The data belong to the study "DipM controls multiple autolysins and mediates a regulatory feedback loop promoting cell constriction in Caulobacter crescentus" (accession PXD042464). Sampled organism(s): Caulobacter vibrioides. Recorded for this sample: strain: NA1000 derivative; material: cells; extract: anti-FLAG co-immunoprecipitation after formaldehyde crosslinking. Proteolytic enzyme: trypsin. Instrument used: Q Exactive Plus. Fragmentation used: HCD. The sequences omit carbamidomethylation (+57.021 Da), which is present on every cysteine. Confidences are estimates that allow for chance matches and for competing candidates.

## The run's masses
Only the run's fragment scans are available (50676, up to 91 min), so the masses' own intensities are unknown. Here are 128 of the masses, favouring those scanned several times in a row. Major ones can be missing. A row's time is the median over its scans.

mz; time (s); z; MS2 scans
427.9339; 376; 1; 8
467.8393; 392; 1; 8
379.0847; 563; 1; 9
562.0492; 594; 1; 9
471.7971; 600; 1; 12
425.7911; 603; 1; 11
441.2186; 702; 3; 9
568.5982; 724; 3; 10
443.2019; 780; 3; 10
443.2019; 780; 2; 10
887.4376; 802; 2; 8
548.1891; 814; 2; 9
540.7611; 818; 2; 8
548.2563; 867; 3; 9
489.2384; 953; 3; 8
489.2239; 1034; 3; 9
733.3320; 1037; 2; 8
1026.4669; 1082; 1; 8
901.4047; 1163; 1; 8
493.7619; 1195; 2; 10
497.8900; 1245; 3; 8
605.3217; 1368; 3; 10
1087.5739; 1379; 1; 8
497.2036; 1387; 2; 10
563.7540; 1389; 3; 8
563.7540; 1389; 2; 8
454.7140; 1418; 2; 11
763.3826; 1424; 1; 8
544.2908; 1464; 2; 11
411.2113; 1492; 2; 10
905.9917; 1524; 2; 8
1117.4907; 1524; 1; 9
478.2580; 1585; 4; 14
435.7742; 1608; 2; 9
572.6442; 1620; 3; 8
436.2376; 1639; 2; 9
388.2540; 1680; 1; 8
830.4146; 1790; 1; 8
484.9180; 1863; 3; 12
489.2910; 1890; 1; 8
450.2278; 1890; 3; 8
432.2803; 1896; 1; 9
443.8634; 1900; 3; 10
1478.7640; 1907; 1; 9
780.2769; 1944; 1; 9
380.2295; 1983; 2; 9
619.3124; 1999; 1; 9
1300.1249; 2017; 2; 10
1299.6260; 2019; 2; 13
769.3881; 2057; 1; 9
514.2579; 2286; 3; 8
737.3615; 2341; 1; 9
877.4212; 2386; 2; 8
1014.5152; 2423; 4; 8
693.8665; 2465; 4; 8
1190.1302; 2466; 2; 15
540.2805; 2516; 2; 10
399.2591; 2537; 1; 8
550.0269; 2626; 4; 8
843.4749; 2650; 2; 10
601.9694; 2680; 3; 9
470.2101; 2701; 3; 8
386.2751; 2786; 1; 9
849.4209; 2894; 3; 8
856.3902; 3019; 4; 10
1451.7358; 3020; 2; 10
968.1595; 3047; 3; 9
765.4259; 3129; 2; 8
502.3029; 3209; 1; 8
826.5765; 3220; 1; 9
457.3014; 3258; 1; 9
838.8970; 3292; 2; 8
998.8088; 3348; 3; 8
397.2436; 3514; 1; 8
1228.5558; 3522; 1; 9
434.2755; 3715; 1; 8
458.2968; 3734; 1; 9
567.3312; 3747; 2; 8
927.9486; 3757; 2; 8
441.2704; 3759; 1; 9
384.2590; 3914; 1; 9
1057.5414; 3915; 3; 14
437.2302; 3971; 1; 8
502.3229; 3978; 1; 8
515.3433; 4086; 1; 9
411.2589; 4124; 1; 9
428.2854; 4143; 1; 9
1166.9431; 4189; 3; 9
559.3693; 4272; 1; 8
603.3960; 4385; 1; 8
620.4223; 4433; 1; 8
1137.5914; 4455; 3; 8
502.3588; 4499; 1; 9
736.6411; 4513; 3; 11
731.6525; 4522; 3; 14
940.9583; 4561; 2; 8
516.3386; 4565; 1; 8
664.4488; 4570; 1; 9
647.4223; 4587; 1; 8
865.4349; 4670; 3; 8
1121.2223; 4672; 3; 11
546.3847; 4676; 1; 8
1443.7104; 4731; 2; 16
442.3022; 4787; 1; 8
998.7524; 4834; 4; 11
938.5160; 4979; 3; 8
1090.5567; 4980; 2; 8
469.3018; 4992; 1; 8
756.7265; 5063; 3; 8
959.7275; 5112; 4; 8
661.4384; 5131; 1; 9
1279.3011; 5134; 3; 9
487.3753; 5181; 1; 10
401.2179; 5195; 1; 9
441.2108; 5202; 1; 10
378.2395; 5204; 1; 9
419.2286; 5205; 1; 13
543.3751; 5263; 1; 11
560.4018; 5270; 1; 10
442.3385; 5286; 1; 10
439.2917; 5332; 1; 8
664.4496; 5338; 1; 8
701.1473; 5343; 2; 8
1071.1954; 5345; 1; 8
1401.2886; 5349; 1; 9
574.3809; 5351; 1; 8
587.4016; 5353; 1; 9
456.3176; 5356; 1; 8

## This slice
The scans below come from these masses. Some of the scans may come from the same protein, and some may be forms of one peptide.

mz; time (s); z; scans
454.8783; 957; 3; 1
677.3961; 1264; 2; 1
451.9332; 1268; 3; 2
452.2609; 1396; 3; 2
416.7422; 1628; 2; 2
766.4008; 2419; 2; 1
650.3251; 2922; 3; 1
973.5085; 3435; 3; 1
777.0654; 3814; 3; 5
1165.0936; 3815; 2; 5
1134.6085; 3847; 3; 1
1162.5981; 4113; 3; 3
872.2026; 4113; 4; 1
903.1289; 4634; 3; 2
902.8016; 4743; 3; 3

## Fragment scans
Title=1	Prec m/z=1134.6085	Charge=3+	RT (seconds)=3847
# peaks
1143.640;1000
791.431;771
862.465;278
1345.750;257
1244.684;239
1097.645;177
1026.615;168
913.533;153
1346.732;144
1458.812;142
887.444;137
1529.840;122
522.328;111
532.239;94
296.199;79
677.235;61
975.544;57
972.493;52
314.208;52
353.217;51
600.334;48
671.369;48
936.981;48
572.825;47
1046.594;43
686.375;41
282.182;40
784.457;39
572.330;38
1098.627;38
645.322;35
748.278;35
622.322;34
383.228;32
Peak annotations:
522.328,y4
791.431,y7
862.465,y8
975.544,y9
1046.594,y10
1143.640,y11
572.330,y11^2
1244.684,y12
1345.750,y13
1458.812,y14
1529.840,y15
314.208,b3
686.375,b7
913.533,b9
1026.615,b10
1097.645,b11
887.444,b19^2
936.981,b20^2
972.493,b21^2
296.199,b3-H2O
282.182,int(PAL)
353.217,int(PALA)
383.228,int(TPAL)
532.239,int(PGDYV)
645.322,int(PGDYVL)
Peptide: LSILSGDKVLASGSSADGDVALTTPALAPGDYVLK [high, 90%]

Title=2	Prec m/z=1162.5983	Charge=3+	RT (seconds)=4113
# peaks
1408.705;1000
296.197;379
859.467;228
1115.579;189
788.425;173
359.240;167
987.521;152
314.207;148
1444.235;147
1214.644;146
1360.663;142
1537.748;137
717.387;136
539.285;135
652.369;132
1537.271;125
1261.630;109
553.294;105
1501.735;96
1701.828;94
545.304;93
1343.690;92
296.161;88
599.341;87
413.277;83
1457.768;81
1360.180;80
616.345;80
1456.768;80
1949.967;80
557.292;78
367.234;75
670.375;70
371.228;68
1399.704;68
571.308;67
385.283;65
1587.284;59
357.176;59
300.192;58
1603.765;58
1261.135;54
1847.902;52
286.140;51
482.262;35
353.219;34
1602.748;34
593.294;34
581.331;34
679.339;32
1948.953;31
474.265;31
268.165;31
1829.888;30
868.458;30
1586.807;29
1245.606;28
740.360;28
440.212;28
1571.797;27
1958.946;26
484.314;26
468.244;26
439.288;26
Peak annotations:
359.240,y3
474.265,y4
545.304,y5
616.345,y6
717.387,y7
788.425,y8
859.467,y9
987.521,y10
1115.579,y11
1214.644,y12
1343.690,y13
1456.768,y14
1571.797,y15
1847.902,y17
1948.953,y18
1261.135,y23^2
1360.180,y25^2
1408.705,y26^2
1444.235,y27^2
1501.735,y28^2
1537.271,y29^2
1586.807,y30^2
314.207,b3
413.277,b4
484.314,b5
599.341,b6
670.375,b7
1829.888,y17-H2O
1399.704,y26-H2O^2
296.197,b3-H2O
581.331,b6-H2O
652.369,b7-H2O
385.283,a4
286.140,int(VAD)
296.161,int(PPT)
300.192,int(TVV)
357.176,int(EVQ)
371.228,int(TVVA)
593.294,int(PPTPAE)
1261.630,y23^2 M+1
1457.768,y14 M+1
Peptide: ITVVADAPPTPAEFKTFEDLEVQQAATAADLAR [very high, 99%]

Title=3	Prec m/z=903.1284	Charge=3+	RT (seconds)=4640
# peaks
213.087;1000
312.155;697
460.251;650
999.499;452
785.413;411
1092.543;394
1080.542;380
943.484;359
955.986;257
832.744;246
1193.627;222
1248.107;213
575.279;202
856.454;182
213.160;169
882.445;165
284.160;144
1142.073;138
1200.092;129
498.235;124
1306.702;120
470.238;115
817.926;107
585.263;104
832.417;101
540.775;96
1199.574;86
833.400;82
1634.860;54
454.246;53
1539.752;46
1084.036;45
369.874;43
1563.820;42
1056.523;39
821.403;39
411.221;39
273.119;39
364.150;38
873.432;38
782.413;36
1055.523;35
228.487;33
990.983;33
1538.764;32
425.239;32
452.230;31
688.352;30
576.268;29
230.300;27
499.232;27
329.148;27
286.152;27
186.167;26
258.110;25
Peak annotations:
460.251,y4
575.279,y5
688.352,y6
785.413,y7
856.454,y8
943.484,y9
1080.542,y10
540.775,y10^2
1193.627,y11
1306.702,y12
1563.820,y14
782.413,y14^2
1634.860,y15
817.926,y15^2
882.445,y16^2
955.986,y17^2
999.499,y18^2
1092.543,y19^2
1142.073,y20^2
1199.574,y21^2
1248.107,y22^2
832.417,y22^3
213.160,b2
425.239,b4
273.119,y2-NH3
873.432,y16-H2O^2
990.983,y18-NH3^2
1084.036,y19-NH3^2
1055.523,b9-H2O
213.087,int(PD)
258.110,int(EQ)
286.152,int(VW)
312.155,int(PDV)
329.148,int(AEQ)
364.150,int(SFE)
498.235,int(PDVW)
585.263,int(PDVWS)
832.744,y22^3 M+1
1056.523,b9-H2O M+1
Peptide: VLPDVWSFEAEQILHSAPLN[Deamidated]GLDR [very high, 99%]

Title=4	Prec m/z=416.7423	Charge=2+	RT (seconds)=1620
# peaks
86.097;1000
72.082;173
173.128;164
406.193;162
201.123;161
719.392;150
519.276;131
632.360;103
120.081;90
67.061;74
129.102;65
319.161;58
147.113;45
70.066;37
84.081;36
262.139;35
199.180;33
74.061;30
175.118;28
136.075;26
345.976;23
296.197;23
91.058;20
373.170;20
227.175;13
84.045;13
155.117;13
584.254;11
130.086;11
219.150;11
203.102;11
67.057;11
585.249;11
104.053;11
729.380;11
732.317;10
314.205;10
Peak annotations:
147.113,y1
262.139,y2
319.161,y3
406.193,y4
519.276,y5
632.360,y6
719.392,y7
201.123,b2
314.205,b3
129.102,y1-H2O
130.086,y1-NH3
296.197,b3-H2O
173.128,a2
199.180,int(IL-CO)
227.175,int(IL)
373.170,int(LSGD)
84.081,immonium K-NH3
86.097,immonium L/I
Peptide: LSILSGDK [very high, 99%]

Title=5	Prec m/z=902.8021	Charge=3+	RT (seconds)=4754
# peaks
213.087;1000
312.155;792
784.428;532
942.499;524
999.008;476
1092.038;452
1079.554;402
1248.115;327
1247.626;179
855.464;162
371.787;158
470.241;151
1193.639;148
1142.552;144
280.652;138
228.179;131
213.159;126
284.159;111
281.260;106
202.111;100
Compared with scan 3, the neutral mass is about 0.98 Da lighter. The peaks in common include that scan's b2. Shifted by that mass, divided by the ion's charge: scan 3's y7 to 784.428, y8 to 855.464, y9 to 942.499, y10 to 1079.554, y18^2 to 999.008.
Peak annotations:
784.428,y7
855.464,y8
942.499,y9
1079.554,y10
999.008,y18^2
1092.038,y19^2
1247.626,y22^2
213.159,b2
213.087,int(PD)
312.155,int(PDV)
Peptide: VLPDVWSFEAEQILHSAPLNGLDR [high, 90%]

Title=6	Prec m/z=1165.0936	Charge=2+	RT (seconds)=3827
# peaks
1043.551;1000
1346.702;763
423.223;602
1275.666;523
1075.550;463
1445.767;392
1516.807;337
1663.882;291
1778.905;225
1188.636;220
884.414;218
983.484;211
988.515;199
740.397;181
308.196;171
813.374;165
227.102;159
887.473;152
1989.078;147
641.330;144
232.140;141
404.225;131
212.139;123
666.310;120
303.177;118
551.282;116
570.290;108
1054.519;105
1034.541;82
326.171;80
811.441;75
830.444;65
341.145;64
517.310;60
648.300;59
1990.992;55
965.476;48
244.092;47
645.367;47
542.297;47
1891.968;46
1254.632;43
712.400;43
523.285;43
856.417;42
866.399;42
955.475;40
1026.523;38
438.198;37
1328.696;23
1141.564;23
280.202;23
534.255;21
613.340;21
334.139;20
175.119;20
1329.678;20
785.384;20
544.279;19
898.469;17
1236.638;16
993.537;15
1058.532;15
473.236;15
Peak annotations:
175.119,y1
232.140,y2
303.177,y3
404.225,y4
517.310,y5
645.367,y6
830.444,y8
887.473,y9
988.515,y10
1075.550,y11
1188.636,y12
1275.666,y13
1346.702,y14
1445.767,y15
1516.807,y16
1663.882,y17
1778.905,y18
1043.551,y21^2
244.092,b3
341.145,b4
438.198,b5
551.282,b6
666.310,b7
813.374,b8
884.414,b9
983.484,b10
1054.519,b11
1254.632,b13
1058.532,y11-NH3
1328.696,y14-H2O
1329.678,y14-NH3
1034.541,y21-H2O^2
648.300,b7-H2O
866.399,b9-H2O
965.476,b10-H2O
523.285,a6
785.384,a8
856.417,a9
1026.523,a11
227.102,int(EP)
308.196,int(PPL)
326.171,int(PLD)
334.139,int(DFA)
423.223,int(PPLD)
473.236,int(PLDF)
544.279,int(PLDFA)
570.290,int(PPLDF)
641.330,int(PPLDFA)
Peptide: GGEPPLDFAVASLSTGGQQLTAGR [very high, 99%]

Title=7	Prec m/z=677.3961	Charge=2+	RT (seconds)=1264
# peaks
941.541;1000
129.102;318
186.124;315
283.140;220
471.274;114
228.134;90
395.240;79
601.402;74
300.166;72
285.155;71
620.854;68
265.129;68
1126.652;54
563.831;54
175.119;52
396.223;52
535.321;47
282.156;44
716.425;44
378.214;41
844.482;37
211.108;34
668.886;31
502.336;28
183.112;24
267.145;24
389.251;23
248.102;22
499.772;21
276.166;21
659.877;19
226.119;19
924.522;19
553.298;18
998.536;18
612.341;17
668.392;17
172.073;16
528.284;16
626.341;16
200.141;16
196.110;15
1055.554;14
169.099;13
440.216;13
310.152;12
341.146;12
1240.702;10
Peak annotations:
175.119,y1
276.166,y2
389.251,y3
502.336,y4
601.402,y5
716.425,y6
844.482,y7
941.541,y8
471.274,y8^2
535.321,y9^2
1126.652,y10
563.831,y10^2
1240.702,y11
620.854,y11^2
228.134,b2
285.155,b3
924.522,y8-NH3
612.341,y11-NH3^2
211.108,b2-NH3
267.145,b3-H2O
395.240,b4-H2O
396.223,b4-NH3
200.141,a2
668.392,p-H2O^2
668.886,p-NH3^2
172.073,int(NG)
186.124,int(GK)
226.119,int(PQ)
300.166,int(NGK)
341.146,int(PQD)
440.216,int(PQDV)
553.298,int(PQDVI)
Peptide: INGKPQDVIITR [very high, 99%]

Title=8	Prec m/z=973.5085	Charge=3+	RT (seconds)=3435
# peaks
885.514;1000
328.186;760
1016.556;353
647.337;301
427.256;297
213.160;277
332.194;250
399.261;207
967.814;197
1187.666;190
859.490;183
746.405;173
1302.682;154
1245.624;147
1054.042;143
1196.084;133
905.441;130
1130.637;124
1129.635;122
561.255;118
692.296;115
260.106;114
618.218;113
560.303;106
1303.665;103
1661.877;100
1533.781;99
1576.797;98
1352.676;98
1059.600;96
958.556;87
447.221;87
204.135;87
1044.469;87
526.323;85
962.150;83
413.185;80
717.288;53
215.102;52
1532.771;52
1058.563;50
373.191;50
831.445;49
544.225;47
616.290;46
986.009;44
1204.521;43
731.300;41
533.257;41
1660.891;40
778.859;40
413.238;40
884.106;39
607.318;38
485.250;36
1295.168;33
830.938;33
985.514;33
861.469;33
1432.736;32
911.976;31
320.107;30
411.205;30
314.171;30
Peak annotations:
204.135,y2
332.194,y4
447.221,y5
560.303,y6
647.337,y7
746.405,y8
859.490,y9
958.556,y10
1059.600,y11
1130.637,y12
1187.666,y13
1302.682,y14
1532.771,y16
1660.891,y17
830.938,y17^2
1058.563,y21^2
1196.084,y23^2
1245.624,y24^2
1295.168,y25^2
1352.676,y26^2
213.160,b2
328.186,b3
427.256,b4
526.323,b5
1044.469,b9
986.009,y20-NH3^2
399.261,a4
215.102,int(DV)
260.106,int(VC)
314.171,int(DVV)
831.445,y17^2 M+1
1533.781,y16 M+1
Peptide: VLDVVCDQDVIKTEN[Deamidated]GATVLVSLDGAGK isolated at M+2 [high, 90%]

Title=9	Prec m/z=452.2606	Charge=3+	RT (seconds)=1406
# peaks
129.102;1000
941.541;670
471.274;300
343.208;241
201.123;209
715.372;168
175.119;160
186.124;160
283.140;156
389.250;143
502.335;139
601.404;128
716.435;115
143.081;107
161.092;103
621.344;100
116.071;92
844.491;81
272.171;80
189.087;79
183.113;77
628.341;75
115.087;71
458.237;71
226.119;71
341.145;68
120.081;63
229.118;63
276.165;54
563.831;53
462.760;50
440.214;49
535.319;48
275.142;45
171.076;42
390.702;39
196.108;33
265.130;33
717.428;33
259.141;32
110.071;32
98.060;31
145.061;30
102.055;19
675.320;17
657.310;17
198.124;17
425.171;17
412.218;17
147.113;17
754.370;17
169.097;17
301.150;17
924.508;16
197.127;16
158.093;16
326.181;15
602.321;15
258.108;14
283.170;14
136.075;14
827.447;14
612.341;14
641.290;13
Relative to scan 7, this peptide measures about 0.98 Da heavier. Shared peaks include scan 7's y4, y5, y6, y7, y8, y8^2, y9^2 and y10^2. Moved by the same mass, divided by the ion's charge: scan 7's b2 to 229.118, y11^2 to 621.344.
Peak annotations:
175.119,y1
276.165,y2
389.250,y3
502.335,y4
601.404,y5
716.435,y6
844.491,y7
941.541,y8
471.274,y8^2
535.319,y9^2
563.831,y10^2
621.344,y11^2
229.118,b2
754.370,b7
158.093,y1-NH3
259.141,y2-NH3
186.124,y3-H2O^2
827.447,y7-NH3
924.508,y8-NH3
462.760,y8-NH3^2
612.341,y11-H2O^2
201.123,a2
198.124,int(PQ-CO)
226.119,int(PQ)
301.150,int(N[Deamidated]GK)
341.145,int(PQD)
440.214,int(PQDV)
Peptide: IN[Deamidated]GKPQDVIITR [very high, 99%]

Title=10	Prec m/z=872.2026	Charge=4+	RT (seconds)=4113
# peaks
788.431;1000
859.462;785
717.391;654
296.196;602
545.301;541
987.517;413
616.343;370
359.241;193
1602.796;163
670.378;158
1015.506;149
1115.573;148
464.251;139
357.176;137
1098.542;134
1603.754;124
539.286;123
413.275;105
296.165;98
The same neutral mass as scan 2, at another charge and at about the same time. Recurring here: scan 2's y3, y5, y6, y7, y8, y9, y10 and y11.
Peak annotations:
359.241,y3
545.301,y5
616.343,y6
717.391,y7
788.431,y8
859.462,y9
987.517,y10
1115.573,y11
413.275,b4
670.378,b7
1015.506,b19^2
1098.542,y11-NH3
296.196,b3-H2O
357.176,int(EVQ)
464.251,int(PPTPA)
Peptide: ITVVADAPPTPAEFKTFEDLEVQQAATAADLAR [high, 90%]

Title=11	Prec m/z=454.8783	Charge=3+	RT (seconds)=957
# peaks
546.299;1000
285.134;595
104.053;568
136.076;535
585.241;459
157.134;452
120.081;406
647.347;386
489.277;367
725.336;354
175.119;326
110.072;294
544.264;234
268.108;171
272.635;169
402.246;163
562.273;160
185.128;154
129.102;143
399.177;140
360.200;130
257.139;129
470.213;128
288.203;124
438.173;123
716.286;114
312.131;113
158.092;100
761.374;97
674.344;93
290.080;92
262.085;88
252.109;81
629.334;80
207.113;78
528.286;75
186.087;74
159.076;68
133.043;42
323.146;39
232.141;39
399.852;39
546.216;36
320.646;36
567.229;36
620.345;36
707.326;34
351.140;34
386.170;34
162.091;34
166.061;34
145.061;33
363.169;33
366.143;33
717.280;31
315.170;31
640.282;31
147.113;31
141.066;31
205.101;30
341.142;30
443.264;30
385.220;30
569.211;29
Peak annotations:
175.119,y1
288.203,y2
402.246,y3
489.277,y4
546.299,y5
647.347,y6
285.134,b2
399.177,b3
470.213,b4
585.241,b5
716.286,b6
158.092,y1-NH3
385.220,y3-NH3
528.286,y5-H2O
629.334,y6-H2O
315.170,y6-H2O^2
567.229,b5-H2O
257.139,a2
141.066,int(TG-H2O)
145.061,int(GS)
159.076,int(TG)
186.087,int(NA)
252.109,int(HN)
323.146,int(HNA)
438.173,int(HNAD)
104.053,immonium M
110.072,immonium H
120.081,immonium F
Peptide: FHNADMTGSNLR [very high, 99%]

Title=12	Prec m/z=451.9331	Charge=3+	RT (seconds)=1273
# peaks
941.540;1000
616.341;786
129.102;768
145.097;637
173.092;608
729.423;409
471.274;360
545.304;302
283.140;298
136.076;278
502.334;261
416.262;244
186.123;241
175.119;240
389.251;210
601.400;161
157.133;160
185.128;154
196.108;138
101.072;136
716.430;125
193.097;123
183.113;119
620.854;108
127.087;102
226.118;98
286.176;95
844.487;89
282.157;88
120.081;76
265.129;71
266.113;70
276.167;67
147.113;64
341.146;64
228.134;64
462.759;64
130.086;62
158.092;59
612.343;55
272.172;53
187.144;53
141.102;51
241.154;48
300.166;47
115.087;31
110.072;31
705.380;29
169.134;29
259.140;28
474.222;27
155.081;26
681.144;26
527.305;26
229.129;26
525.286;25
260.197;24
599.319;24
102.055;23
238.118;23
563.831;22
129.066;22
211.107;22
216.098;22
Same neutral mass as scan 7, at another charge and at about the same time. Recurring here: scan 7's y4, y5, y6, y7, y8, y8^2, y10^2 and y11^2.
Peak annotations:
175.119,y1
276.167,y2
389.251,y3
502.334,y4
601.400,y5
716.430,y6
844.487,y7
941.540,y8
471.274,y8^2
563.831,y10^2
620.854,y11^2
228.134,b2
158.092,y1-NH3
259.140,y2-NH3
186.123,y3-H2O^2
462.759,y8-NH3^2
612.343,y11-NH3^2
211.107,b2-NH3
300.166,int(NGK)
341.146,int(PQD)
101.072,immonium Q
Peptide: INGKPQDVIITR [very high, 99%]

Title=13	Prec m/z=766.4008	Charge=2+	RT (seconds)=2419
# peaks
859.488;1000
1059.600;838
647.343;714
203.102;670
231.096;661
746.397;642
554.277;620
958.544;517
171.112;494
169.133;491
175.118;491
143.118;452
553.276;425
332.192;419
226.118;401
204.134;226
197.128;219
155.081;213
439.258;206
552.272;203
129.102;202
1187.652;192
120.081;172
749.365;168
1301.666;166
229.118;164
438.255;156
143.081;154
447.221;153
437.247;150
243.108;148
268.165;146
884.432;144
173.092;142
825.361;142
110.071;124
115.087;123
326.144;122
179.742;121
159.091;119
Peak annotations:
204.134,y2
332.192,y4
447.221,y5
647.343,y7
746.397,y8
859.488,y9
958.544,y10
1059.600,y11
1187.652,y13
231.096,b2
129.102,y1-H2O
203.102,a2
155.081,int(AT-H2O)
173.092,int(AT)
229.118,int(LD)
243.108,int(NGA)
Peptide: TENGATVLVSLDGAGK [very high, 99%]

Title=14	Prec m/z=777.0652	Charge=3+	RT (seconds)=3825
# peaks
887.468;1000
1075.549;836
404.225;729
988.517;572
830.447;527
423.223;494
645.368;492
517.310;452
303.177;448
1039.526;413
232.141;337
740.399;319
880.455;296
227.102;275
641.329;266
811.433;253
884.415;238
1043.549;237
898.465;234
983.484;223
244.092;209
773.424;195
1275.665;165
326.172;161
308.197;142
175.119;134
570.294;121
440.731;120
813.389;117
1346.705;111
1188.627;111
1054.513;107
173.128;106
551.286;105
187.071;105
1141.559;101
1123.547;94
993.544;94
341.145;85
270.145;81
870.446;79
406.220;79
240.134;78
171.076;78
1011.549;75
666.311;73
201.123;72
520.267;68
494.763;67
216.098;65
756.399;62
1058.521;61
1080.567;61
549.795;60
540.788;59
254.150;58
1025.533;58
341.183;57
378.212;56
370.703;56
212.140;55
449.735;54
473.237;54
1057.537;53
Same neutral mass as scan 6, in a different charge state and at about the same time. Shared peaks include that scan's y8, y9, y10, y11, y12, y13, y14 and y21^2.
Peak annotations:
175.119,y1
232.141,y2
303.177,y3
404.225,y4
517.310,y5
645.368,y6
773.424,y7
830.447,y8
887.468,y9
988.517,y10
494.763,y10^2
1075.549,y11
1188.627,y12
1275.665,y13
1346.705,y14
1043.549,y21^2
244.092,b3
341.145,b4
551.286,b6
666.311,b7
884.415,b9
983.484,b10
1054.513,b11
1141.559,b12
756.399,y7-NH3
378.212,y7-H2O^2
870.446,y9-NH3
1057.537,y11-H2O
1058.521,y11-NH3
1123.547,b12-H2O
216.098,a3
173.128,int(SL-CO)
187.071,int(GE)
201.123,int(SL)
227.102,int(EP)
308.197,int(PPL)
326.172,int(PLD)
423.223,int(PPLD)
473.237,int(PLDF)
570.294,int(PPLDF)
641.329,int(PPLDFA)
Peptide: GGEPPLDFAVASLSTGGQQLTAGR [very high, 99%]

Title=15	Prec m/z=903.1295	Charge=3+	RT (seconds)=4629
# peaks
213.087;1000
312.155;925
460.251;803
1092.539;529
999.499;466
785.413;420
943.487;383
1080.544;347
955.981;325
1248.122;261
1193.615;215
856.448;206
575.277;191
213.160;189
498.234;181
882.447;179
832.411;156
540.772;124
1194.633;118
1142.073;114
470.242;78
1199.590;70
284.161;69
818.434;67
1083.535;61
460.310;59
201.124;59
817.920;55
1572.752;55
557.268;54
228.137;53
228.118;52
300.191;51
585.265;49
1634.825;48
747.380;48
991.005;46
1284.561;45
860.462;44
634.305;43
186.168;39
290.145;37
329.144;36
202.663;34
The same precursor as scan 3 and at about the same time. Recurring here: that scan's y16^2, y17^2, y18^2, y19^2, y20^2, y21^2, y22^2 and y22^3.
Peak annotations:
290.145,y2
460.251,y4
575.277,y5
785.413,y7
856.448,y8
943.487,y9
1080.544,y10
540.772,y10^2
1193.615,y11
1634.825,y15
817.920,y15^2
882.447,y16^2
955.981,y17^2
999.499,y18^2
1092.539,y19^2
1142.073,y20^2
1199.590,y21^2
1248.122,y22^2
832.411,y22^3
213.160,b2
557.268,y5-H2O
1083.535,y19-H2O^2
213.087,int(PD)
312.155,int(PDV)
329.144,int(AEQ)
498.234,int(PDVW)
585.265,int(PDVWS)
Peptide: VLPDVWSFEAEQILHSAPLN[Deamidated]GLDR [very high, 99%]

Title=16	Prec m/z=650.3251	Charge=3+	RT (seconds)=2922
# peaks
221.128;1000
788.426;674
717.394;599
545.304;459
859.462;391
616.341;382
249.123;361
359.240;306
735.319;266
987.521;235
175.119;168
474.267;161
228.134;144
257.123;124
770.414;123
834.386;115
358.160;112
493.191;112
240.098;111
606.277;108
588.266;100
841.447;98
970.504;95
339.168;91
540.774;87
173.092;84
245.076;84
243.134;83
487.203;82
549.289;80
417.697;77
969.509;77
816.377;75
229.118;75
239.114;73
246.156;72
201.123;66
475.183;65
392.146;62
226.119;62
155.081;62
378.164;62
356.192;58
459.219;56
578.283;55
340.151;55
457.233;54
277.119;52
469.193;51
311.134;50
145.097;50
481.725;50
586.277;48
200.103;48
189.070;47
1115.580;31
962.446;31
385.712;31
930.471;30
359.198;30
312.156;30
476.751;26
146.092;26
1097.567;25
Compared with scan 2, this peptide measures about 1536.82 Da lighter. The peaks in common include that scan's y4, y5, y6, y7, y8, y9, y10 and y11.
Peak annotations:
175.119,y1
246.156,y2
359.240,y3
474.267,y4
545.304,y5
616.341,y6
717.394,y7
359.198,y7^2
788.426,y8
859.462,y9
987.521,y10
1115.580,y11
249.123,b2
378.164,b3
493.191,b4
606.277,b5
735.319,b6
834.386,b7
962.446,b8
770.414,y8-H2O
385.712,y8-H2O^2
841.447,y9-H2O
969.509,y10-H2O
970.504,y10-NH3
1097.567,y11-H2O
549.289,y11-H2O^2
475.183,b4-H2O
588.266,b5-H2O
816.377,b7-H2O
221.128,a2
578.283,a5
145.097,int(AT-CO)
155.081,int(AT-H2O)
173.092,int(AT)
200.103,int(QA)
201.123,int(DL-CO)
228.134,int(VQ)
229.118,int(DL)
243.134,int(LE)
245.076,int(ED)
257.123,int(QQ)
277.119,int(FE)
340.151,int(EDL-H2O)
356.192,int(VQQ)
358.160,int(EDL)
392.146,int(FED)
487.203,int(EDLE)
Peptide: TFEDLEVQQAATAADLAR [very high, 99%]

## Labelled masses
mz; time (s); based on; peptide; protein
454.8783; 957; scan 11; FHNADMTGSNLR; Pentapeptide repeats containing protein (A0A0H3CAS8)
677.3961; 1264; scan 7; INGKPQDVIITR; Uncharacterized protein (A0A0H3C692)
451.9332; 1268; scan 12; INGKPQDVIITR; Uncharacterized protein (A0A0H3C692)
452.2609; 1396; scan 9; IN[Deamidated]GKPQDVIITR; Uncharacterized protein (A0A0H3C692)
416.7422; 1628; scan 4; LSILSGDK; Uncharacterized protein (A0A0H3C692)
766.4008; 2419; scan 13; TENGATVLVSLDGAGK; Uncharacterized protein (A0A0H3C692)
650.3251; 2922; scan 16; TFEDLEVQQAATAADLAR; Uncharacterized protein (A0A0H3C692)
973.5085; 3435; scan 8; VLDVVCDQDVIKTEN[Deamidated]GATVLVSLDGAGK isolated at M+2; Uncharacterized protein (A0A0H3C692)
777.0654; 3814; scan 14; GGEPPLDFAVASLSTGGQQLTAGR; Uncharacterized protein (A0A0H3C692)
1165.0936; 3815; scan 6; GGEPPLDFAVASLSTGGQQLTAGR; Uncharacterized protein (A0A0H3C692)
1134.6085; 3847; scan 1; LSILSGDKVLASGSSADGDVALTTPALAPGDYVLK; Uncharacterized protein (A0A0H3C692)
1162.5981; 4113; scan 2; ITVVADAPPTPAEFKTFEDLEVQQAATAADLAR; Uncharacterized protein (A0A0H3C692)
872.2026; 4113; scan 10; ITVVADAPPTPAEFKTFEDLEVQQAATAADLAR; Uncharacterized protein (A0A0H3C692)
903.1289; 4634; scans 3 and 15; VLPDVWSFEAEQILHSAPLN[Deamidated]GLDR; Uncharacterized protein (A0A0H3C692)
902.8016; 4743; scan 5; VLPDVWSFEAEQILHSAPLNGLDR; Uncharacterized protein (A0A0H3C692)

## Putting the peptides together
- Scans 1, 2, 3, 4, 5, 6, 7, 8, 9, 10, 12, 13, 14, 15 and 16: 9 peptides of Uncharacterized protein (CCNA_00636, A0A0H3C692). These scans cover residues 35-46, 56-83, 128-151, 167-201 and 214-270 of its 283 residues.